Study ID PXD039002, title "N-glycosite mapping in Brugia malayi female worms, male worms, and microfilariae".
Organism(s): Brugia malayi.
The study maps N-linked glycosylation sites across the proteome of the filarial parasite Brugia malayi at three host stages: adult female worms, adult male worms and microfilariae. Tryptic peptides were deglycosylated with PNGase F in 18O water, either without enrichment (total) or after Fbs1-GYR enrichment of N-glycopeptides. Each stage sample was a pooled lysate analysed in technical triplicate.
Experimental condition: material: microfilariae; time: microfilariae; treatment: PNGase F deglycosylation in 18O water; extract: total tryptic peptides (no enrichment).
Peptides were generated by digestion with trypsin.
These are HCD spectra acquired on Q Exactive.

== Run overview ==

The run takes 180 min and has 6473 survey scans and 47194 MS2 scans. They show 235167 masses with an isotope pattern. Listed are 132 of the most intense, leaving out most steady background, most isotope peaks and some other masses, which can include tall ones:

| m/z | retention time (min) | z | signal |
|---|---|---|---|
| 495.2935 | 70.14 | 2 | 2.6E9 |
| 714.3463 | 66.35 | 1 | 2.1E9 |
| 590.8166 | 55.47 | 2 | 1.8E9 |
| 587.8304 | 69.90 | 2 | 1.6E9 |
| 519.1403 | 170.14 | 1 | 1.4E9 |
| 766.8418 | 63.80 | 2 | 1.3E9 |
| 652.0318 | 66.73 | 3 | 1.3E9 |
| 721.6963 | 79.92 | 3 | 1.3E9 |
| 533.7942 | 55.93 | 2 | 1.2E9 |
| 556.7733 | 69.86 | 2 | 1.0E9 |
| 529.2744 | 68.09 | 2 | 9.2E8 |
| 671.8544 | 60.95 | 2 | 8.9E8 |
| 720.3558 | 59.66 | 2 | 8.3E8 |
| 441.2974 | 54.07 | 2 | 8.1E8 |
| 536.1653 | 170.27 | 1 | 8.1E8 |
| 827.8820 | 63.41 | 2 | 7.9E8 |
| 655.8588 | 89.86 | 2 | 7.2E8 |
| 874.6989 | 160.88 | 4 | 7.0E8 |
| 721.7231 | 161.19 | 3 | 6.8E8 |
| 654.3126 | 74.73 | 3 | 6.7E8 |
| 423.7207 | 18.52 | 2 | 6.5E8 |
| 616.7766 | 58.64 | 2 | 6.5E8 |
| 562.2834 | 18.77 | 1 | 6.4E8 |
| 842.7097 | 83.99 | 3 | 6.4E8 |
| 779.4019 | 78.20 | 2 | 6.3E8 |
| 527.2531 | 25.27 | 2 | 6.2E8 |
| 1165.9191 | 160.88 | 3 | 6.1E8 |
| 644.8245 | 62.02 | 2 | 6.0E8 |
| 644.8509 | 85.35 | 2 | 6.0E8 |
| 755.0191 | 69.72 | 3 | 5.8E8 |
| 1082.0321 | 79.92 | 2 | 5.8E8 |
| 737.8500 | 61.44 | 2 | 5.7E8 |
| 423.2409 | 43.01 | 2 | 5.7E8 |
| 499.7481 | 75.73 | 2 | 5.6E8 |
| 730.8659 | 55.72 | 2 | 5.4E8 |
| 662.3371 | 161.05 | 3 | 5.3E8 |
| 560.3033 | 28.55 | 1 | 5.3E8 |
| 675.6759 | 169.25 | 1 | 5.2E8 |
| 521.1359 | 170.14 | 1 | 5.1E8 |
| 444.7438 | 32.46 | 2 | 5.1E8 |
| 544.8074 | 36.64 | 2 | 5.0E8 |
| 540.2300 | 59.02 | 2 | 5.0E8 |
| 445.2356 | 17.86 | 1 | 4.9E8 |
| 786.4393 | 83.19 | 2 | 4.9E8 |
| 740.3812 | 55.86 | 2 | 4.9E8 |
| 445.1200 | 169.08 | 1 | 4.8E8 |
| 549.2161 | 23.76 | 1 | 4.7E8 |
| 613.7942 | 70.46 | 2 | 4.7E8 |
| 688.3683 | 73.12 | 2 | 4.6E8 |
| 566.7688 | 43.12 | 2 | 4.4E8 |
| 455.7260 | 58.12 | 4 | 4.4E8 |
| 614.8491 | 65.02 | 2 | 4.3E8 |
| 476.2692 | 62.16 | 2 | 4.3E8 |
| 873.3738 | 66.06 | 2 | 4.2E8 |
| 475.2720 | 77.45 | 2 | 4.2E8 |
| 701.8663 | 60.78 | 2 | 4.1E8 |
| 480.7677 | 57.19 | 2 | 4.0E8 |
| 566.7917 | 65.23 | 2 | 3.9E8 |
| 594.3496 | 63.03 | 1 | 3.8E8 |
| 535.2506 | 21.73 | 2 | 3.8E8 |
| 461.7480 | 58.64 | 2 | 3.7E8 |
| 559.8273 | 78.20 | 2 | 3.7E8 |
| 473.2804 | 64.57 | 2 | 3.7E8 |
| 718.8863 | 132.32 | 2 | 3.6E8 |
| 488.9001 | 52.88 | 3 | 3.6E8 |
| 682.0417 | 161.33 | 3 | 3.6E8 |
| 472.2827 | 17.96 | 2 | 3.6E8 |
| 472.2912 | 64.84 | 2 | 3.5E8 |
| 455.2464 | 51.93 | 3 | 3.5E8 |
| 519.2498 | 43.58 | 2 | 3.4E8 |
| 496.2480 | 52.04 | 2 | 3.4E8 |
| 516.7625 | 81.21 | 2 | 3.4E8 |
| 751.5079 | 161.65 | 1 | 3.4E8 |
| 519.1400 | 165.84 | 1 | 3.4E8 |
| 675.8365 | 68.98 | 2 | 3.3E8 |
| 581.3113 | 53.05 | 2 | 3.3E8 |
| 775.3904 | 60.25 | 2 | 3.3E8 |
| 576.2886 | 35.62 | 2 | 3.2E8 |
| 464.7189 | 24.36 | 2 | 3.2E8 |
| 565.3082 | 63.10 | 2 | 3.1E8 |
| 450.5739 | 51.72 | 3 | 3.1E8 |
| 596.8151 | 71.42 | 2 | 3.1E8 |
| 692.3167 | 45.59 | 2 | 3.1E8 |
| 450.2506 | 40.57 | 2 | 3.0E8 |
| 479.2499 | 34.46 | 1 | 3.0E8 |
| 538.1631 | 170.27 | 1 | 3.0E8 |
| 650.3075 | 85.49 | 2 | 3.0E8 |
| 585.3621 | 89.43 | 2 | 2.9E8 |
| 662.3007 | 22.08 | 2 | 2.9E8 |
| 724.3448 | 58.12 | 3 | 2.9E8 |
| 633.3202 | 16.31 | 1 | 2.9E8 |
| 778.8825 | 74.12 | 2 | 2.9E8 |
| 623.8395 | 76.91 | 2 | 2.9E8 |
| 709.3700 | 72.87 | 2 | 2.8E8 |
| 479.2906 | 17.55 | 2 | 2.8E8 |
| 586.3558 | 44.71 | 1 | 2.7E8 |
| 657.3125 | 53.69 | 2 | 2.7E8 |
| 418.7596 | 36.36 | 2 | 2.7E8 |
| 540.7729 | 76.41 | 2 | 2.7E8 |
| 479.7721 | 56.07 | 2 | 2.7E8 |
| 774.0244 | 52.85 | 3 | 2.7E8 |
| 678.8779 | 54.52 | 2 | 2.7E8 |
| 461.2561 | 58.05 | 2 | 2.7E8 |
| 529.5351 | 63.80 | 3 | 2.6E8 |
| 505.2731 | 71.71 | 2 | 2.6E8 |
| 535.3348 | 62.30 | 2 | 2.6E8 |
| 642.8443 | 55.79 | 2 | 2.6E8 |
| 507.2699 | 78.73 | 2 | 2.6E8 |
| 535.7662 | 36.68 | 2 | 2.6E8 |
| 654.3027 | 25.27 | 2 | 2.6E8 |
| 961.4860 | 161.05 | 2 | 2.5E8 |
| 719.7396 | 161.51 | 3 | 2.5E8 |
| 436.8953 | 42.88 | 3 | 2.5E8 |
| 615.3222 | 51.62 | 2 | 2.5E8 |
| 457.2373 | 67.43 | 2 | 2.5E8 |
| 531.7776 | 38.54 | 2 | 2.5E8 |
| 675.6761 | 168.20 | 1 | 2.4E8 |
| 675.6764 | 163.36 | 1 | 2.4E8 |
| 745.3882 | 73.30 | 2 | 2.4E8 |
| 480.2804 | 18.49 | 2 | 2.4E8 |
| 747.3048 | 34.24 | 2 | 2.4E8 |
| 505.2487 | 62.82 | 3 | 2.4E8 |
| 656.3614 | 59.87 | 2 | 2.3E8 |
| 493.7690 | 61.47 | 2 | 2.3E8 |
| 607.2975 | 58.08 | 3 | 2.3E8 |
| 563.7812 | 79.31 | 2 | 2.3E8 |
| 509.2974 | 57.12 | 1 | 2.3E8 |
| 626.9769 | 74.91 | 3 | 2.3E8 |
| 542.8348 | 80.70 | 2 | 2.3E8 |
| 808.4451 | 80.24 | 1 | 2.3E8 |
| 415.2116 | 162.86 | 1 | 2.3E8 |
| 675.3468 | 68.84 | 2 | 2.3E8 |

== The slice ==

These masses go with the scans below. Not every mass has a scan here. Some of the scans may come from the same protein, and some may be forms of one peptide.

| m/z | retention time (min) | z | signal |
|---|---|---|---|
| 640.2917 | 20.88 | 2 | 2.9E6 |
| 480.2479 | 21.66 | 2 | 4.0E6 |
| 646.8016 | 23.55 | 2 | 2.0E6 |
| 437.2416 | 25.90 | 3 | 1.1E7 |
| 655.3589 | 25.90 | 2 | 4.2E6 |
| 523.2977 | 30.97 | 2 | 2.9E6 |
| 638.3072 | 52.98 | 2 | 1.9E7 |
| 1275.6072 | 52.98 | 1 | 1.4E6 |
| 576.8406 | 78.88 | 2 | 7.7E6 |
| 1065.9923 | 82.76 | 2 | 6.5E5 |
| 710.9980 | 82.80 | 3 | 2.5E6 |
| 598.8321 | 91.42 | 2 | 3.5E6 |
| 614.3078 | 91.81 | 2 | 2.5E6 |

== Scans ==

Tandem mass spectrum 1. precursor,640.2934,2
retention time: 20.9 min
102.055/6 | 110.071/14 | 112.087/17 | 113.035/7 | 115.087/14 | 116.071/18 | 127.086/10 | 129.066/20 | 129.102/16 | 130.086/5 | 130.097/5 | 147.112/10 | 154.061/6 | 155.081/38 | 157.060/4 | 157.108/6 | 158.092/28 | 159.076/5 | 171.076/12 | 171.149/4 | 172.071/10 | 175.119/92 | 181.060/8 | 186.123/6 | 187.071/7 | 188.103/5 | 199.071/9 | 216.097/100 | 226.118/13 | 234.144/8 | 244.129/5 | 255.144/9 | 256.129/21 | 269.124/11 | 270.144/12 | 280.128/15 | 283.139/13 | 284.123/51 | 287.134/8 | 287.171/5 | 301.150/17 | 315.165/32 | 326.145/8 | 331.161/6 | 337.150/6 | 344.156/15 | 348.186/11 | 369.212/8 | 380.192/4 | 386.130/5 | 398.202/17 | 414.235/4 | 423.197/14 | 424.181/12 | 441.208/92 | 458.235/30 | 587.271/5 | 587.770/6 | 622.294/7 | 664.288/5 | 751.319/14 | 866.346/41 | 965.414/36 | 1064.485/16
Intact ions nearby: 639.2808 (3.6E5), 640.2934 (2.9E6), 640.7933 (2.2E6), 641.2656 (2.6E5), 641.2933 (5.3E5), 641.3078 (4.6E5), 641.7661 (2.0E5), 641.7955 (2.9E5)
Ion assignments: b2 = 216.10; y8 = 866.35; y9 = 965.41; b3 = 315.17; y10 = 1064.49; y1-H2O = 129.10; y7 = 751.32; y3 = 348.19; y1 = 147.11; b2-NH3 = 199.07; y2 = 234.14; y3-NH3 = 331.16; y1-NH3 = 130.09; a3 = 287.17; y6 = 664.29; a2 = 188.10; b4 = 414.24
Top candidate: TNVVDSNSDNSK (secure)
Protein: Peptidyl-prolyl cis-trans isomerase 1 (CYP-1, Q27450)

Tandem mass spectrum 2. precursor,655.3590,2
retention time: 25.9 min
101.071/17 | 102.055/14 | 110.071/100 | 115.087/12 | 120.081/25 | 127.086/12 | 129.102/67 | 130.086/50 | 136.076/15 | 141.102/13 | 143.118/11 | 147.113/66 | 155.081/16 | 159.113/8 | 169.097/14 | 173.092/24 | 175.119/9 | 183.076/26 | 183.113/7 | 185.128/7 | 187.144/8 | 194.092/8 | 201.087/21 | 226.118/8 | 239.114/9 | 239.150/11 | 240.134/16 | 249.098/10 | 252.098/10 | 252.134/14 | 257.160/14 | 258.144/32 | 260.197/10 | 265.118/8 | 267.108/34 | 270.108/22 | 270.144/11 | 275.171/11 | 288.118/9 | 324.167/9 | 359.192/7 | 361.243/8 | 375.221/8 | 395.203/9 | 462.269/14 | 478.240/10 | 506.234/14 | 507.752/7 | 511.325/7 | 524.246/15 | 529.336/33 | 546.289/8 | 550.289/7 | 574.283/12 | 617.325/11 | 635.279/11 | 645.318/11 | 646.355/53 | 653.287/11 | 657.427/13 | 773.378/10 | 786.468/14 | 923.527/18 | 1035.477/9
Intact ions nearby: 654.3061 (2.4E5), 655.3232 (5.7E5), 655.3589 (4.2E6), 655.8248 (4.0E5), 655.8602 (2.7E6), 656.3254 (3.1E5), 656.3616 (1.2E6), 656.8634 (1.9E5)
Ion assignments: immonium H = 110.07; y1-H2O = 129.10; y1 = 147.11; p-H2O^2 = 646.36; y1-NH3 = 130.09; HE internal = 267.11; y5 = 529.34; EK internal = 258.14; b2-H2O = 183.08; a2 = 173.09; b3-H2O = 270.11; b2 = 201.09; y8 = 923.53; EK-H2O internal = 240.13; b5 = 524.25; a1 = 102.06; PAT-H2O internal = 252.13; y7 = 786.47; b5-H2O = 506.23; y8^2 = 462.27; PA internal = 169.10; y6 = 657.43; PA-CO internal = 141.10; PAT internal = 270.14; b6 = 653.29; b6-H2O = 635.28; HE-H2O internal = 249.10; y2 = 260.20; HE-CO internal = 239.11; b3 = 288.12; HEK internal = 395.20; SVH internal = 324.17; y3 = 361.24; y5-H2O = 511.33
Top candidate: EASVHEKPATIK (secure)
Protein: 40S ribosomal protein S15 (bma-rps-15, A0A0J9Y5J8)

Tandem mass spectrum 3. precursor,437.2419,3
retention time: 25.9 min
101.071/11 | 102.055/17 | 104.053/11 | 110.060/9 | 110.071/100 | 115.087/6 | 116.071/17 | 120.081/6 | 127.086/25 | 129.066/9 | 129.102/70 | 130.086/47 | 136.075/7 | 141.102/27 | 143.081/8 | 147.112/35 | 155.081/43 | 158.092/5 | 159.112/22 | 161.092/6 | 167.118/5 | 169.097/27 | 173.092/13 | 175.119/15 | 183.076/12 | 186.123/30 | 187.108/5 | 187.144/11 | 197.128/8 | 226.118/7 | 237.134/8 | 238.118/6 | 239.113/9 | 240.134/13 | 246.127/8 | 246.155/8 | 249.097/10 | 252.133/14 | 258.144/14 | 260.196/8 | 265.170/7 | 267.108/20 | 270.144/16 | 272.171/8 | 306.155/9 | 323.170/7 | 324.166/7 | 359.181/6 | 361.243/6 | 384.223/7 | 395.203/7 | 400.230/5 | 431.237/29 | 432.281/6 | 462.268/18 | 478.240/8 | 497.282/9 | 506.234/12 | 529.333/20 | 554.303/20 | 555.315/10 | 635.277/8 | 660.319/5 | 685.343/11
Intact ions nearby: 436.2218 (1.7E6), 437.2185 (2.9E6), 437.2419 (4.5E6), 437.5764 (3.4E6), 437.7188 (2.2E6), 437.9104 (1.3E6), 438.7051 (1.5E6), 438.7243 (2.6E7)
The same neutral mass as scan 2, at another charge and at about the same time. Shared peaks include that scan's y1, y2, y3, y5 and y8^2.
Ion assignments: immonium H = 110.07; y1-H2O = 129.10; y1-NH3 = 130.09; y1 = 147.11; p-H2O^3 = 431.24; y5 = 529.33; y8^2 = 462.27; a1 = 102.06; PAT internal = 270.14; ASV internal = 258.14; PAT-H2O internal = 252.13; a2 = 173.09; ASV-H2O internal = 240.13; b5-H2O = 506.23; b2-H2O = 183.08; y10^2 = 555.32; SVH-H2O internal = 306.16; b6-H2O = 635.28; y2 = 260.20; HEK internal = 395.20; y5^2 = 265.17; SVH internal = 324.17; y3 = 361.24; y4 = 432.28
Top candidate: EASVHEKPATIK (secure)
Protein: 40S ribosomal protein S15 (bma-rps-15, A0A0J9Y5J8)

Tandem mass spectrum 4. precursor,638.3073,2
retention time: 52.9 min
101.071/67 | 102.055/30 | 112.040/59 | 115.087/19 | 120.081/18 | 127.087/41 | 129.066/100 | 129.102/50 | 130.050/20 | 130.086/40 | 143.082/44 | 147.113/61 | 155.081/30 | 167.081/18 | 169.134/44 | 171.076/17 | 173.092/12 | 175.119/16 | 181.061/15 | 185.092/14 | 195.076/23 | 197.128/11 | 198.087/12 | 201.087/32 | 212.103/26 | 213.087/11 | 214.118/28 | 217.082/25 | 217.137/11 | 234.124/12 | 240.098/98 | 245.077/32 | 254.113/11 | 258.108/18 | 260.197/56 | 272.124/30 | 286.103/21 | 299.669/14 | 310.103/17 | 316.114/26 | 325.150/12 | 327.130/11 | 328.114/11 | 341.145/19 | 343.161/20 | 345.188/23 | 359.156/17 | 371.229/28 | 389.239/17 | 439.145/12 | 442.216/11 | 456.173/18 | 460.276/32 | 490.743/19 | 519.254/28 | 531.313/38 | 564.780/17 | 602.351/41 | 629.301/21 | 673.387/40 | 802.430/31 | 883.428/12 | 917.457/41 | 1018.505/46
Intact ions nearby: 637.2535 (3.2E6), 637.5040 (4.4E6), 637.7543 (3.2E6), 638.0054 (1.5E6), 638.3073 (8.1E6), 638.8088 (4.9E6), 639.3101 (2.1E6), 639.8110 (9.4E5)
Ion assignments: b2-H2O = 240.10; immonium Q = 101.07; y1 = 147.11; y2 = 260.20; y1-H2O = 129.10; y10 = 1018.51; AA internal = 143.08; y6 = 602.35; y9 = 917.46; y7 = 673.39; y1-NH3 = 130.09; y5 = 531.31; EA internal = 201.09; y4 = 460.28; DE internal = 245.08; y8 = 802.43; EAA internal = 272.12; a1 = 102.06; y3-H2O = 371.23; AAA internal = 214.12; DEA internal = 316.11; TD internal = 217.08; p-H2O^2 = 629.30; EAAA internal = 343.16; b1 = 130.05; AA-CO internal = 115.09; b3-H2O = 341.15; b4-H2O = 456.17; b2 = 258.11; b3 = 359.16; y3 = 389.24; y11-H2O^2 = 564.78; EA-CO internal = 173.09; EAA-H2O internal = 254.11
Top candidate: (+42.01)-SQTDEAAAAELK (secure)
Protein: 40S ribosomal protein S15 (bma-rps-15, A0A0J9Y5J8)

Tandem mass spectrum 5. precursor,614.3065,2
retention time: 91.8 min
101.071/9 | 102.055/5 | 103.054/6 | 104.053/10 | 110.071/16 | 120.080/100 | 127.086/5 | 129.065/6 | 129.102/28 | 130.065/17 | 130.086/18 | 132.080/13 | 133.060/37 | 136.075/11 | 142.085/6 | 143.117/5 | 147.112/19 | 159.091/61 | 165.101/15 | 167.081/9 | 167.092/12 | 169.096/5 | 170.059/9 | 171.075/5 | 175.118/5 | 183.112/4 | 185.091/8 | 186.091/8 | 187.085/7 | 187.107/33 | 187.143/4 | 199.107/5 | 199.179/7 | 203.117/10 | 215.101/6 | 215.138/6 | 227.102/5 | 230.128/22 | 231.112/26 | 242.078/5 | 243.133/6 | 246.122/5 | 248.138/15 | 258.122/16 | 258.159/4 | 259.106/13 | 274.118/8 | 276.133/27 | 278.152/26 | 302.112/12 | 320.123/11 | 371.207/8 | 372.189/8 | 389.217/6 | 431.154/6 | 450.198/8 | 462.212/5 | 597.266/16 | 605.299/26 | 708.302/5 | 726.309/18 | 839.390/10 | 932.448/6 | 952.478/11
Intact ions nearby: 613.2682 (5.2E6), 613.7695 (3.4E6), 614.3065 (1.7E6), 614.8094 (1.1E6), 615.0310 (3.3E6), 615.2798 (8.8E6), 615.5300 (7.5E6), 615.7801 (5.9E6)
Ion assignments: immonium F = 120.08; y1-H2O = 129.10; b2 = 276.13; y2 = 278.15; p-H2O^2 = 605.30; y1 = 147.11; y6 = 726.31; y1-NH3 = 130.09; b2-H2O = 258.12; y5 = 597.27; a2 = 248.14; b2-NH3 = 259.11; FGD internal = 320.12; y8 = 952.48; y7 = 839.39; immonium M = 104.05; a1 = 101.07; y4 = 450.20; b3-NH3 = 372.19; b3-H2O = 371.21; IE-CO internal = 215.14; b3 = 389.22; IE internal = 243.13; b8-H2O = 932.45; immonium E = 102.06; y6-H2O = 708.30
Top candidate: QFLIEFGDMK (secure)
Protein: Cytidine deaminase (bm-cdd-1, A0A1S0QI98)

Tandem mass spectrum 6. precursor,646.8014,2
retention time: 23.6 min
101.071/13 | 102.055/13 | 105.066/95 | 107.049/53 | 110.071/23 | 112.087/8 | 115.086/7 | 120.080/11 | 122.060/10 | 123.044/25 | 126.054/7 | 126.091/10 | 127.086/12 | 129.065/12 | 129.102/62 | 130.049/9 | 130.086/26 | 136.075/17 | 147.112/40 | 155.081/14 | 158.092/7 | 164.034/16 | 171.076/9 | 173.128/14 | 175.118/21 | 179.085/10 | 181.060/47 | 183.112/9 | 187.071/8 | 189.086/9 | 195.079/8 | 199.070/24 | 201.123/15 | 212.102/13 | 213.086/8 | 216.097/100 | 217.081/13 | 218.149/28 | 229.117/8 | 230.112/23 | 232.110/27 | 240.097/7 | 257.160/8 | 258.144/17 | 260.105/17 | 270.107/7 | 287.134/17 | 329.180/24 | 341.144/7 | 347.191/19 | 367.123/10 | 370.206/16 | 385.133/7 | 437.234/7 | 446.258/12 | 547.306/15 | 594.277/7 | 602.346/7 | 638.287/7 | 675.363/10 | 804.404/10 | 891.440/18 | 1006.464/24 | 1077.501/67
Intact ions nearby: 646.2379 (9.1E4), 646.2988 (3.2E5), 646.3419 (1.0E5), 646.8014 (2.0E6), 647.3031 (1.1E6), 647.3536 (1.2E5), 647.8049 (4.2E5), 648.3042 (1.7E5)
Ion assignments: b2 = 216.10; y10 = 1077.50; y1-H2O = 129.10; y1 = 147.11; y2 = 218.15; y1-NH3 = 130.09; y9 = 1006.46; y3-H2O = 329.18; b2-NH3 = 199.07; y3 = 347.19; y8 = 891.44; b3 = 287.13; y5 = 547.31; y2-NH3 = 201.12; immonium E = 102.06; immonium Q = 101.07; y4 = 446.26; y6 = 675.36; y7 = 804.40; b4-NH3 = 385.13; p-NH3^2 = 638.29; y11-H2O^2 = 594.28; b3-NH3 = 270.11
Top candidate: SQADSEQTVEAK (secure)
Protein: Peptidyl-prolyl cis-trans isomerase 1 (CYP-1, Q27450)

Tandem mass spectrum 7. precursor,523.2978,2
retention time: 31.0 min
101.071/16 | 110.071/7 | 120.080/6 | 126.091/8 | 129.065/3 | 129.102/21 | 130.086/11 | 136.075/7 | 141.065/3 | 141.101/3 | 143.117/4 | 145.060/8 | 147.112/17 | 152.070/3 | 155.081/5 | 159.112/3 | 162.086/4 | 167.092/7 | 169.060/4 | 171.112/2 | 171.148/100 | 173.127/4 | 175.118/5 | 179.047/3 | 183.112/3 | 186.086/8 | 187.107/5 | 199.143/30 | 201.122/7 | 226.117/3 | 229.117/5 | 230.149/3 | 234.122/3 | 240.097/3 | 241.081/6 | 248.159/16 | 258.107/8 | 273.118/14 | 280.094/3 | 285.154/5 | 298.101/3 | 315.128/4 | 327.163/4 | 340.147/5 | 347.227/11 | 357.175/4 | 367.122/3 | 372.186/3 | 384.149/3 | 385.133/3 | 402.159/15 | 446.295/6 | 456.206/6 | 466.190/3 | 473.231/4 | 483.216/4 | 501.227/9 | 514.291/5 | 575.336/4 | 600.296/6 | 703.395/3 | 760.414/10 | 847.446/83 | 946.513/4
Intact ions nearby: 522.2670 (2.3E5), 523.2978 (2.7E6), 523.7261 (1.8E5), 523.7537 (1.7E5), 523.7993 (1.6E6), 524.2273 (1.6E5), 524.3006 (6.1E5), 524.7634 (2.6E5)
Ion assignments: a2 = 171.15; y8 = 847.45; b2 = 199.14; y1-H2O = 129.10; y1 = 147.11; immonium Q = 101.07; y2 = 248.16; SGQE internal = 402.16; SGQ internal = 273.12; y1-NH3 = 130.09; y3 = 347.23; y7 = 760.41; SG internal = 145.06; QE internal = 258.11; GQ internal = 186.09; VT internal = 201.12; y4 = 446.30; b6 = 600.30; p-H2O^2 = 514.29; EV internal = 229.12; VS internal = 187.11; y9 = 946.51; VT-CO internal = 173.13; GQE internal = 315.13; y5 = 575.34; QEV internal = 357.18; QE-H2O internal = 240.10; VT-H2O internal = 183.11; VSGQ internal = 372.19; y6 = 703.40; y2-H2O = 230.15; VS-CO internal = 159.11
Top candidate: VVSGQEVVTK (secure)
Protein: Peptidyl-prolyl cis-trans isomerase 1 (CYP-1, Q27450)

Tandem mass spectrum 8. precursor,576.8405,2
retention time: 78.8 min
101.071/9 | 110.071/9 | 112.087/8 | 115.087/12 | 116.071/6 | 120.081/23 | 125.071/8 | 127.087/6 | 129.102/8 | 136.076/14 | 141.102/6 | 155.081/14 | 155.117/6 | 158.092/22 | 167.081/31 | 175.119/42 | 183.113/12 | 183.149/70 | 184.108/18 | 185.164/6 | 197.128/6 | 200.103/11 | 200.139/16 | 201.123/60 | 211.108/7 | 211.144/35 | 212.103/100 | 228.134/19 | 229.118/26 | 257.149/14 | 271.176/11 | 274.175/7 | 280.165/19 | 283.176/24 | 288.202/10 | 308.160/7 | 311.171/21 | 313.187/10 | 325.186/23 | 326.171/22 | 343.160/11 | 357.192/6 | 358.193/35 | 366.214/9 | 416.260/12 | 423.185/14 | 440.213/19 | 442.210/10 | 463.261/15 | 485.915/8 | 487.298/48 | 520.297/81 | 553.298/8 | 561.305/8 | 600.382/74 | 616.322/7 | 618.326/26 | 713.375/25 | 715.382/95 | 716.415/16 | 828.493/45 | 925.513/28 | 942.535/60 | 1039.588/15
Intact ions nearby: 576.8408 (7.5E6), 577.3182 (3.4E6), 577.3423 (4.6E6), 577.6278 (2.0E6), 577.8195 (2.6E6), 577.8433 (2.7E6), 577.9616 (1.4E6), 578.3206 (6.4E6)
Ion assignments: PN internal = 212.10; y9^2 = 520.30; y5 = 600.38; a2 = 183.15; y8 = 942.54; LD-CO internal = 201.12; y4 = 487.30; y7 = 828.49; y1 = 175.12; b2 = 211.14; y8-NH3 = 925.51; LD internal = 229.12; b3 = 325.19; y1-NH3 = 158.09; NL internal = 228.13; PNLD internal = 440.21; PN-CO internal = 184.11; NL-CO internal = 200.14; y9 = 1039.59; y8-NH3^2 = 463.26; y3 = 416.26; NLD internal = 343.16; y2-NH3 = 271.18; AQ internal = 200.10; y2 = 288.20; IAQ internal = 313.19; immonium Q = 101.07; immonium R-NH3 = 112.09; b5 = 553.30; b3-NH3 = 308.16
Top candidate: IPNLDIAQLR (secure)
Protein: 26S proteasome non-ATPase regulatory subunit 6 (bma-rpn-7, A0A0J9Y1C6)

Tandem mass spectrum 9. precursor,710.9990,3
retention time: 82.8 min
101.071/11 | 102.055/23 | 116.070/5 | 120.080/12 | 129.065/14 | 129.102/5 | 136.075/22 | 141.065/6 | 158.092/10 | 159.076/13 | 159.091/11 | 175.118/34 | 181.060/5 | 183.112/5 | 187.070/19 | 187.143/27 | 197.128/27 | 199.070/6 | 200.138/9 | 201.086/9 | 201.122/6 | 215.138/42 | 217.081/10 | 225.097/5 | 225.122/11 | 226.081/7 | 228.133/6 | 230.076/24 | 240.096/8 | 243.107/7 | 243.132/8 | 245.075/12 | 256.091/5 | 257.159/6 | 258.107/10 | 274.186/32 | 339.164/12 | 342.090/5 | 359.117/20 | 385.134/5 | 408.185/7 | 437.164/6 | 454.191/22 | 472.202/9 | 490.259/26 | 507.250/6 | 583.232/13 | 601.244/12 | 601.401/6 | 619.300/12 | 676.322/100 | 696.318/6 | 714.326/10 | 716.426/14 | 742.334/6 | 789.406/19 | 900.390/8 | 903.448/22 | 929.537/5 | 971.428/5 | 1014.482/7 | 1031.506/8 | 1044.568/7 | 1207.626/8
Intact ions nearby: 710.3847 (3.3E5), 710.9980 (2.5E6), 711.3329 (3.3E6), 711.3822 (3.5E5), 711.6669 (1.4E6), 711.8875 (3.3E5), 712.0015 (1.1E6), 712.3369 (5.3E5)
Ion assignments: y6 = 676.32; a2 = 215.14; y1 = 175.12; y2 = 274.19; y4 = 490.26; ND internal = 230.08; a1 = 102.06; b4-H2O = 454.19; y8 = 903.45; NDE internal = 359.12; AD internal = 187.07; y7 = 789.41; b5-H2O = 583.23; AD-CO internal = 159.08; b3-H2O = 339.16; DE internal = 245.08; b5 = 601.24; y5 = 619.30; immonium Q = 101.07; b2-H2O = 225.12; EQ internal = 258.11; ES internal = 217.08; b6 = 714.33; y1-NH3 = 158.09; AE internal = 201.09; IN-CO internal = 200.14; b4 = 472.20; b2 = 243.13; b8 = 900.39; EQ-H2O internal = 240.10; y9 = 1031.51; QN internal = 243.11; y9-NH3 = 1014.48; IN internal = 228.13; ES-H2O internal = 199.07; y2-NH3 = 257.16; b6-H2O = 696.32; y9-H2O^2 = 507.25; b9 = 971.43
Top candidate: EINDEIADAEQNLGESEVR (secure)
Protein: 26S proteasome non-ATPase regulatory subunit 6 (bma-rpn-7, A0A0J9Y1C6)
Likely also present: TLYDNVDIVTIR [z=2] - y5 = 601.40; y6 = 716.43; y8 = 929.54; y9 = 1044.57; y10 = 1207.63

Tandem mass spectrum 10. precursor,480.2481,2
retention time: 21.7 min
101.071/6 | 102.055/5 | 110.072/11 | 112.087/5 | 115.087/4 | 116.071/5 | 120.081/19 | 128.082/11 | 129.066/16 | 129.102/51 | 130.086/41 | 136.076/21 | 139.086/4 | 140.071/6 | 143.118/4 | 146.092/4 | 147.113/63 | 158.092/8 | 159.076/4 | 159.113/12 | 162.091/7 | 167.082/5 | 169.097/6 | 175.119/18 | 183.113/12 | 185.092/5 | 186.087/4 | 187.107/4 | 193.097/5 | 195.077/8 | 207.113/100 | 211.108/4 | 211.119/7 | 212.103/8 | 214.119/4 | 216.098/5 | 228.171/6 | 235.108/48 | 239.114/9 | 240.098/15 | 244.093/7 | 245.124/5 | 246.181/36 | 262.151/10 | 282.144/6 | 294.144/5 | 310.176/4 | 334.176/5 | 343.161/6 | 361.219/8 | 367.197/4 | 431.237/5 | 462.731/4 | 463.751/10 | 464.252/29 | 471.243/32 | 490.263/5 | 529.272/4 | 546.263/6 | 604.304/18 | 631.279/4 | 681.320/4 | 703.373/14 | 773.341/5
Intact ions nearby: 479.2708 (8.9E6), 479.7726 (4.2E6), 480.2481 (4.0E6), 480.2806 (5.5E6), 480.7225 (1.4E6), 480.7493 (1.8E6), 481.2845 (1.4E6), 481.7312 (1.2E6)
Ion assignments: p-H2O^2 = 471.24; y1 = 175.12; y5 = 604.30; b2-NH3 = 240.10; y6 = 703.37; y2 = 262.15; b2-H2O = 239.11; y1-NH3 = 158.09; y3 = 361.22; a1 = 101.07; immonium E = 102.06; y4 = 490.26; immonium R-NH3 = 112.09; y5-NH3^2 = 294.14; y2-NH3 = 245.12; b6-NH3 = 681.32
Top candidate: QQVNEVSR (secure)
Protein: Peptidyl-prolyl cis-trans isomerase 1 (CYP-1, Q27450)

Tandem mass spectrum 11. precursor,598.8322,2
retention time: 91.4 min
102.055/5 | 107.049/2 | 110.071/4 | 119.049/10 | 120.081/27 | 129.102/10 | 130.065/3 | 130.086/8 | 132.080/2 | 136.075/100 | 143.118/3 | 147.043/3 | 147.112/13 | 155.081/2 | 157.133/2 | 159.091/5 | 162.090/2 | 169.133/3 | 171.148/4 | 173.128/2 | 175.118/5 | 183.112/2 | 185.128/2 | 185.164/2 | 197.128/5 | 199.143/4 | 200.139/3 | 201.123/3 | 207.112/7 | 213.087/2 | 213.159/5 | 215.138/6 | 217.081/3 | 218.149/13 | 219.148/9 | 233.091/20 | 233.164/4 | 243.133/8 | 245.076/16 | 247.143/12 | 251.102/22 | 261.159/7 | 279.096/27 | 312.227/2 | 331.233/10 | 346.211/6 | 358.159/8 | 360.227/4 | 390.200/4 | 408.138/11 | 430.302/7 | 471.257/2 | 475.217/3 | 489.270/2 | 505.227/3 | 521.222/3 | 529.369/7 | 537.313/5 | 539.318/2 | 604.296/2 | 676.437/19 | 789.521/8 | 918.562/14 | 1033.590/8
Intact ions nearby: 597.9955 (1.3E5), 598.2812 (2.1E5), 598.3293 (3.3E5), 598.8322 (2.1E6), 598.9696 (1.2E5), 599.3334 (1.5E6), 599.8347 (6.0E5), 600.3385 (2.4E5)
Ion assignments: immonium Y = 136.08; immonium F = 120.08; b2 = 279.10; a2 = 251.10; y6 = 676.44; DE internal = 245.08; y8 = 918.56; y2 = 218.15; y1 = 147.11; FV internal = 247.14; b3 = 408.14; y1-H2O = 129.10; y3 = 331.23; FV-CO internal = 219.15; y7 = 789.52; EL internal = 243.13; DEL internal = 358.16; y9 = 1033.59; y1-NH3 = 130.09; y5 = 529.37; y4 = 430.30; LF internal = 261.16; EL-CO internal = 215.14; FVV internal = 346.21; VL internal = 213.16; immonium E = 102.06; ELF internal = 390.20; LFV internal = 360.23; LF-CO internal = 233.16; VV internal = 199.14; VV-CO internal = 171.15; y2-H2O = 200.14; DE-CO internal = 217.08; DELF internal = 505.23; y2-NH3 = 201.12; b4 = 521.22; VL-CO internal = 185.16; LA-CO internal = 157.13; LA internal = 185.13; ELFV internal = 489.27; VVL internal = 312.23
Top candidate: YDELFVVLAK (secure)
Protein: 26S proteasome non-ATPase regulatory subunit 6 (bma-rpn-7, A0A0J9Y1C6)

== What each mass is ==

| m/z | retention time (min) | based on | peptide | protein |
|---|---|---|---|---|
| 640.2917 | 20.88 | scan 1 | TNVVDSNSDNSK | CYP-1 |
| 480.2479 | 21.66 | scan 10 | QQVNEVSR | CYP-1 |
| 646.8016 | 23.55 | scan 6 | SQADSEQTVEAK | CYP-1 |
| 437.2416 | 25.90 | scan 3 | EASVHEKPATIK | bma-rps-15 |
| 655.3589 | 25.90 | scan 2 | EASVHEKPATIK | bma-rps-15 |
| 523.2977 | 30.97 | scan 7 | VVSGQEVVTK | CYP-1 |
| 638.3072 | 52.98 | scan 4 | (+42.01)-SQTDEAAAAELK | bma-rps-15 |
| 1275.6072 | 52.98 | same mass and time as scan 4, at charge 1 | (+42.01)-SQTDEAAAAELK | bma-rps-15 |
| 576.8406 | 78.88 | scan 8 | IPNLDIAQLR | bma-rpn-7 |
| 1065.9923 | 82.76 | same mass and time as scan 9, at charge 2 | EINDEIADAEQNLGESEVR | bma-rpn-7 |
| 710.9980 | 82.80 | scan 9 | EINDEIADAEQNLGESEVR | bma-rpn-7 |
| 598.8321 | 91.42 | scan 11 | YDELFVVLAK | bma-rpn-7 |
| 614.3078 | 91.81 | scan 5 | QFLIEFGDMK | bm-cdd-1 |

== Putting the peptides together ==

- Scans 1, 6, 7 and 10: 4 peptides of Peptidyl-prolyl cis-trans isomerase 1 (CYP-1, Q27450). These scans cover residues 143-152, 617-640 and 677-684 of its 843 residues.
- Scans 2, 3 and 4: 2 peptides of 40S ribosomal protein S15 (bma-rps-15, A0A0J9Y5J8). These scans cover residues 2-13 and 72-83 of its 151 residues.
- Scans 8, 9 and 11: 3 peptides of 26S proteasome non-ATPase regulatory subunit 6 (bma-rpn-7, A0A0J9Y1C6). These scans cover residues 24-33, 95-113 and 286-295 of its 408 residues.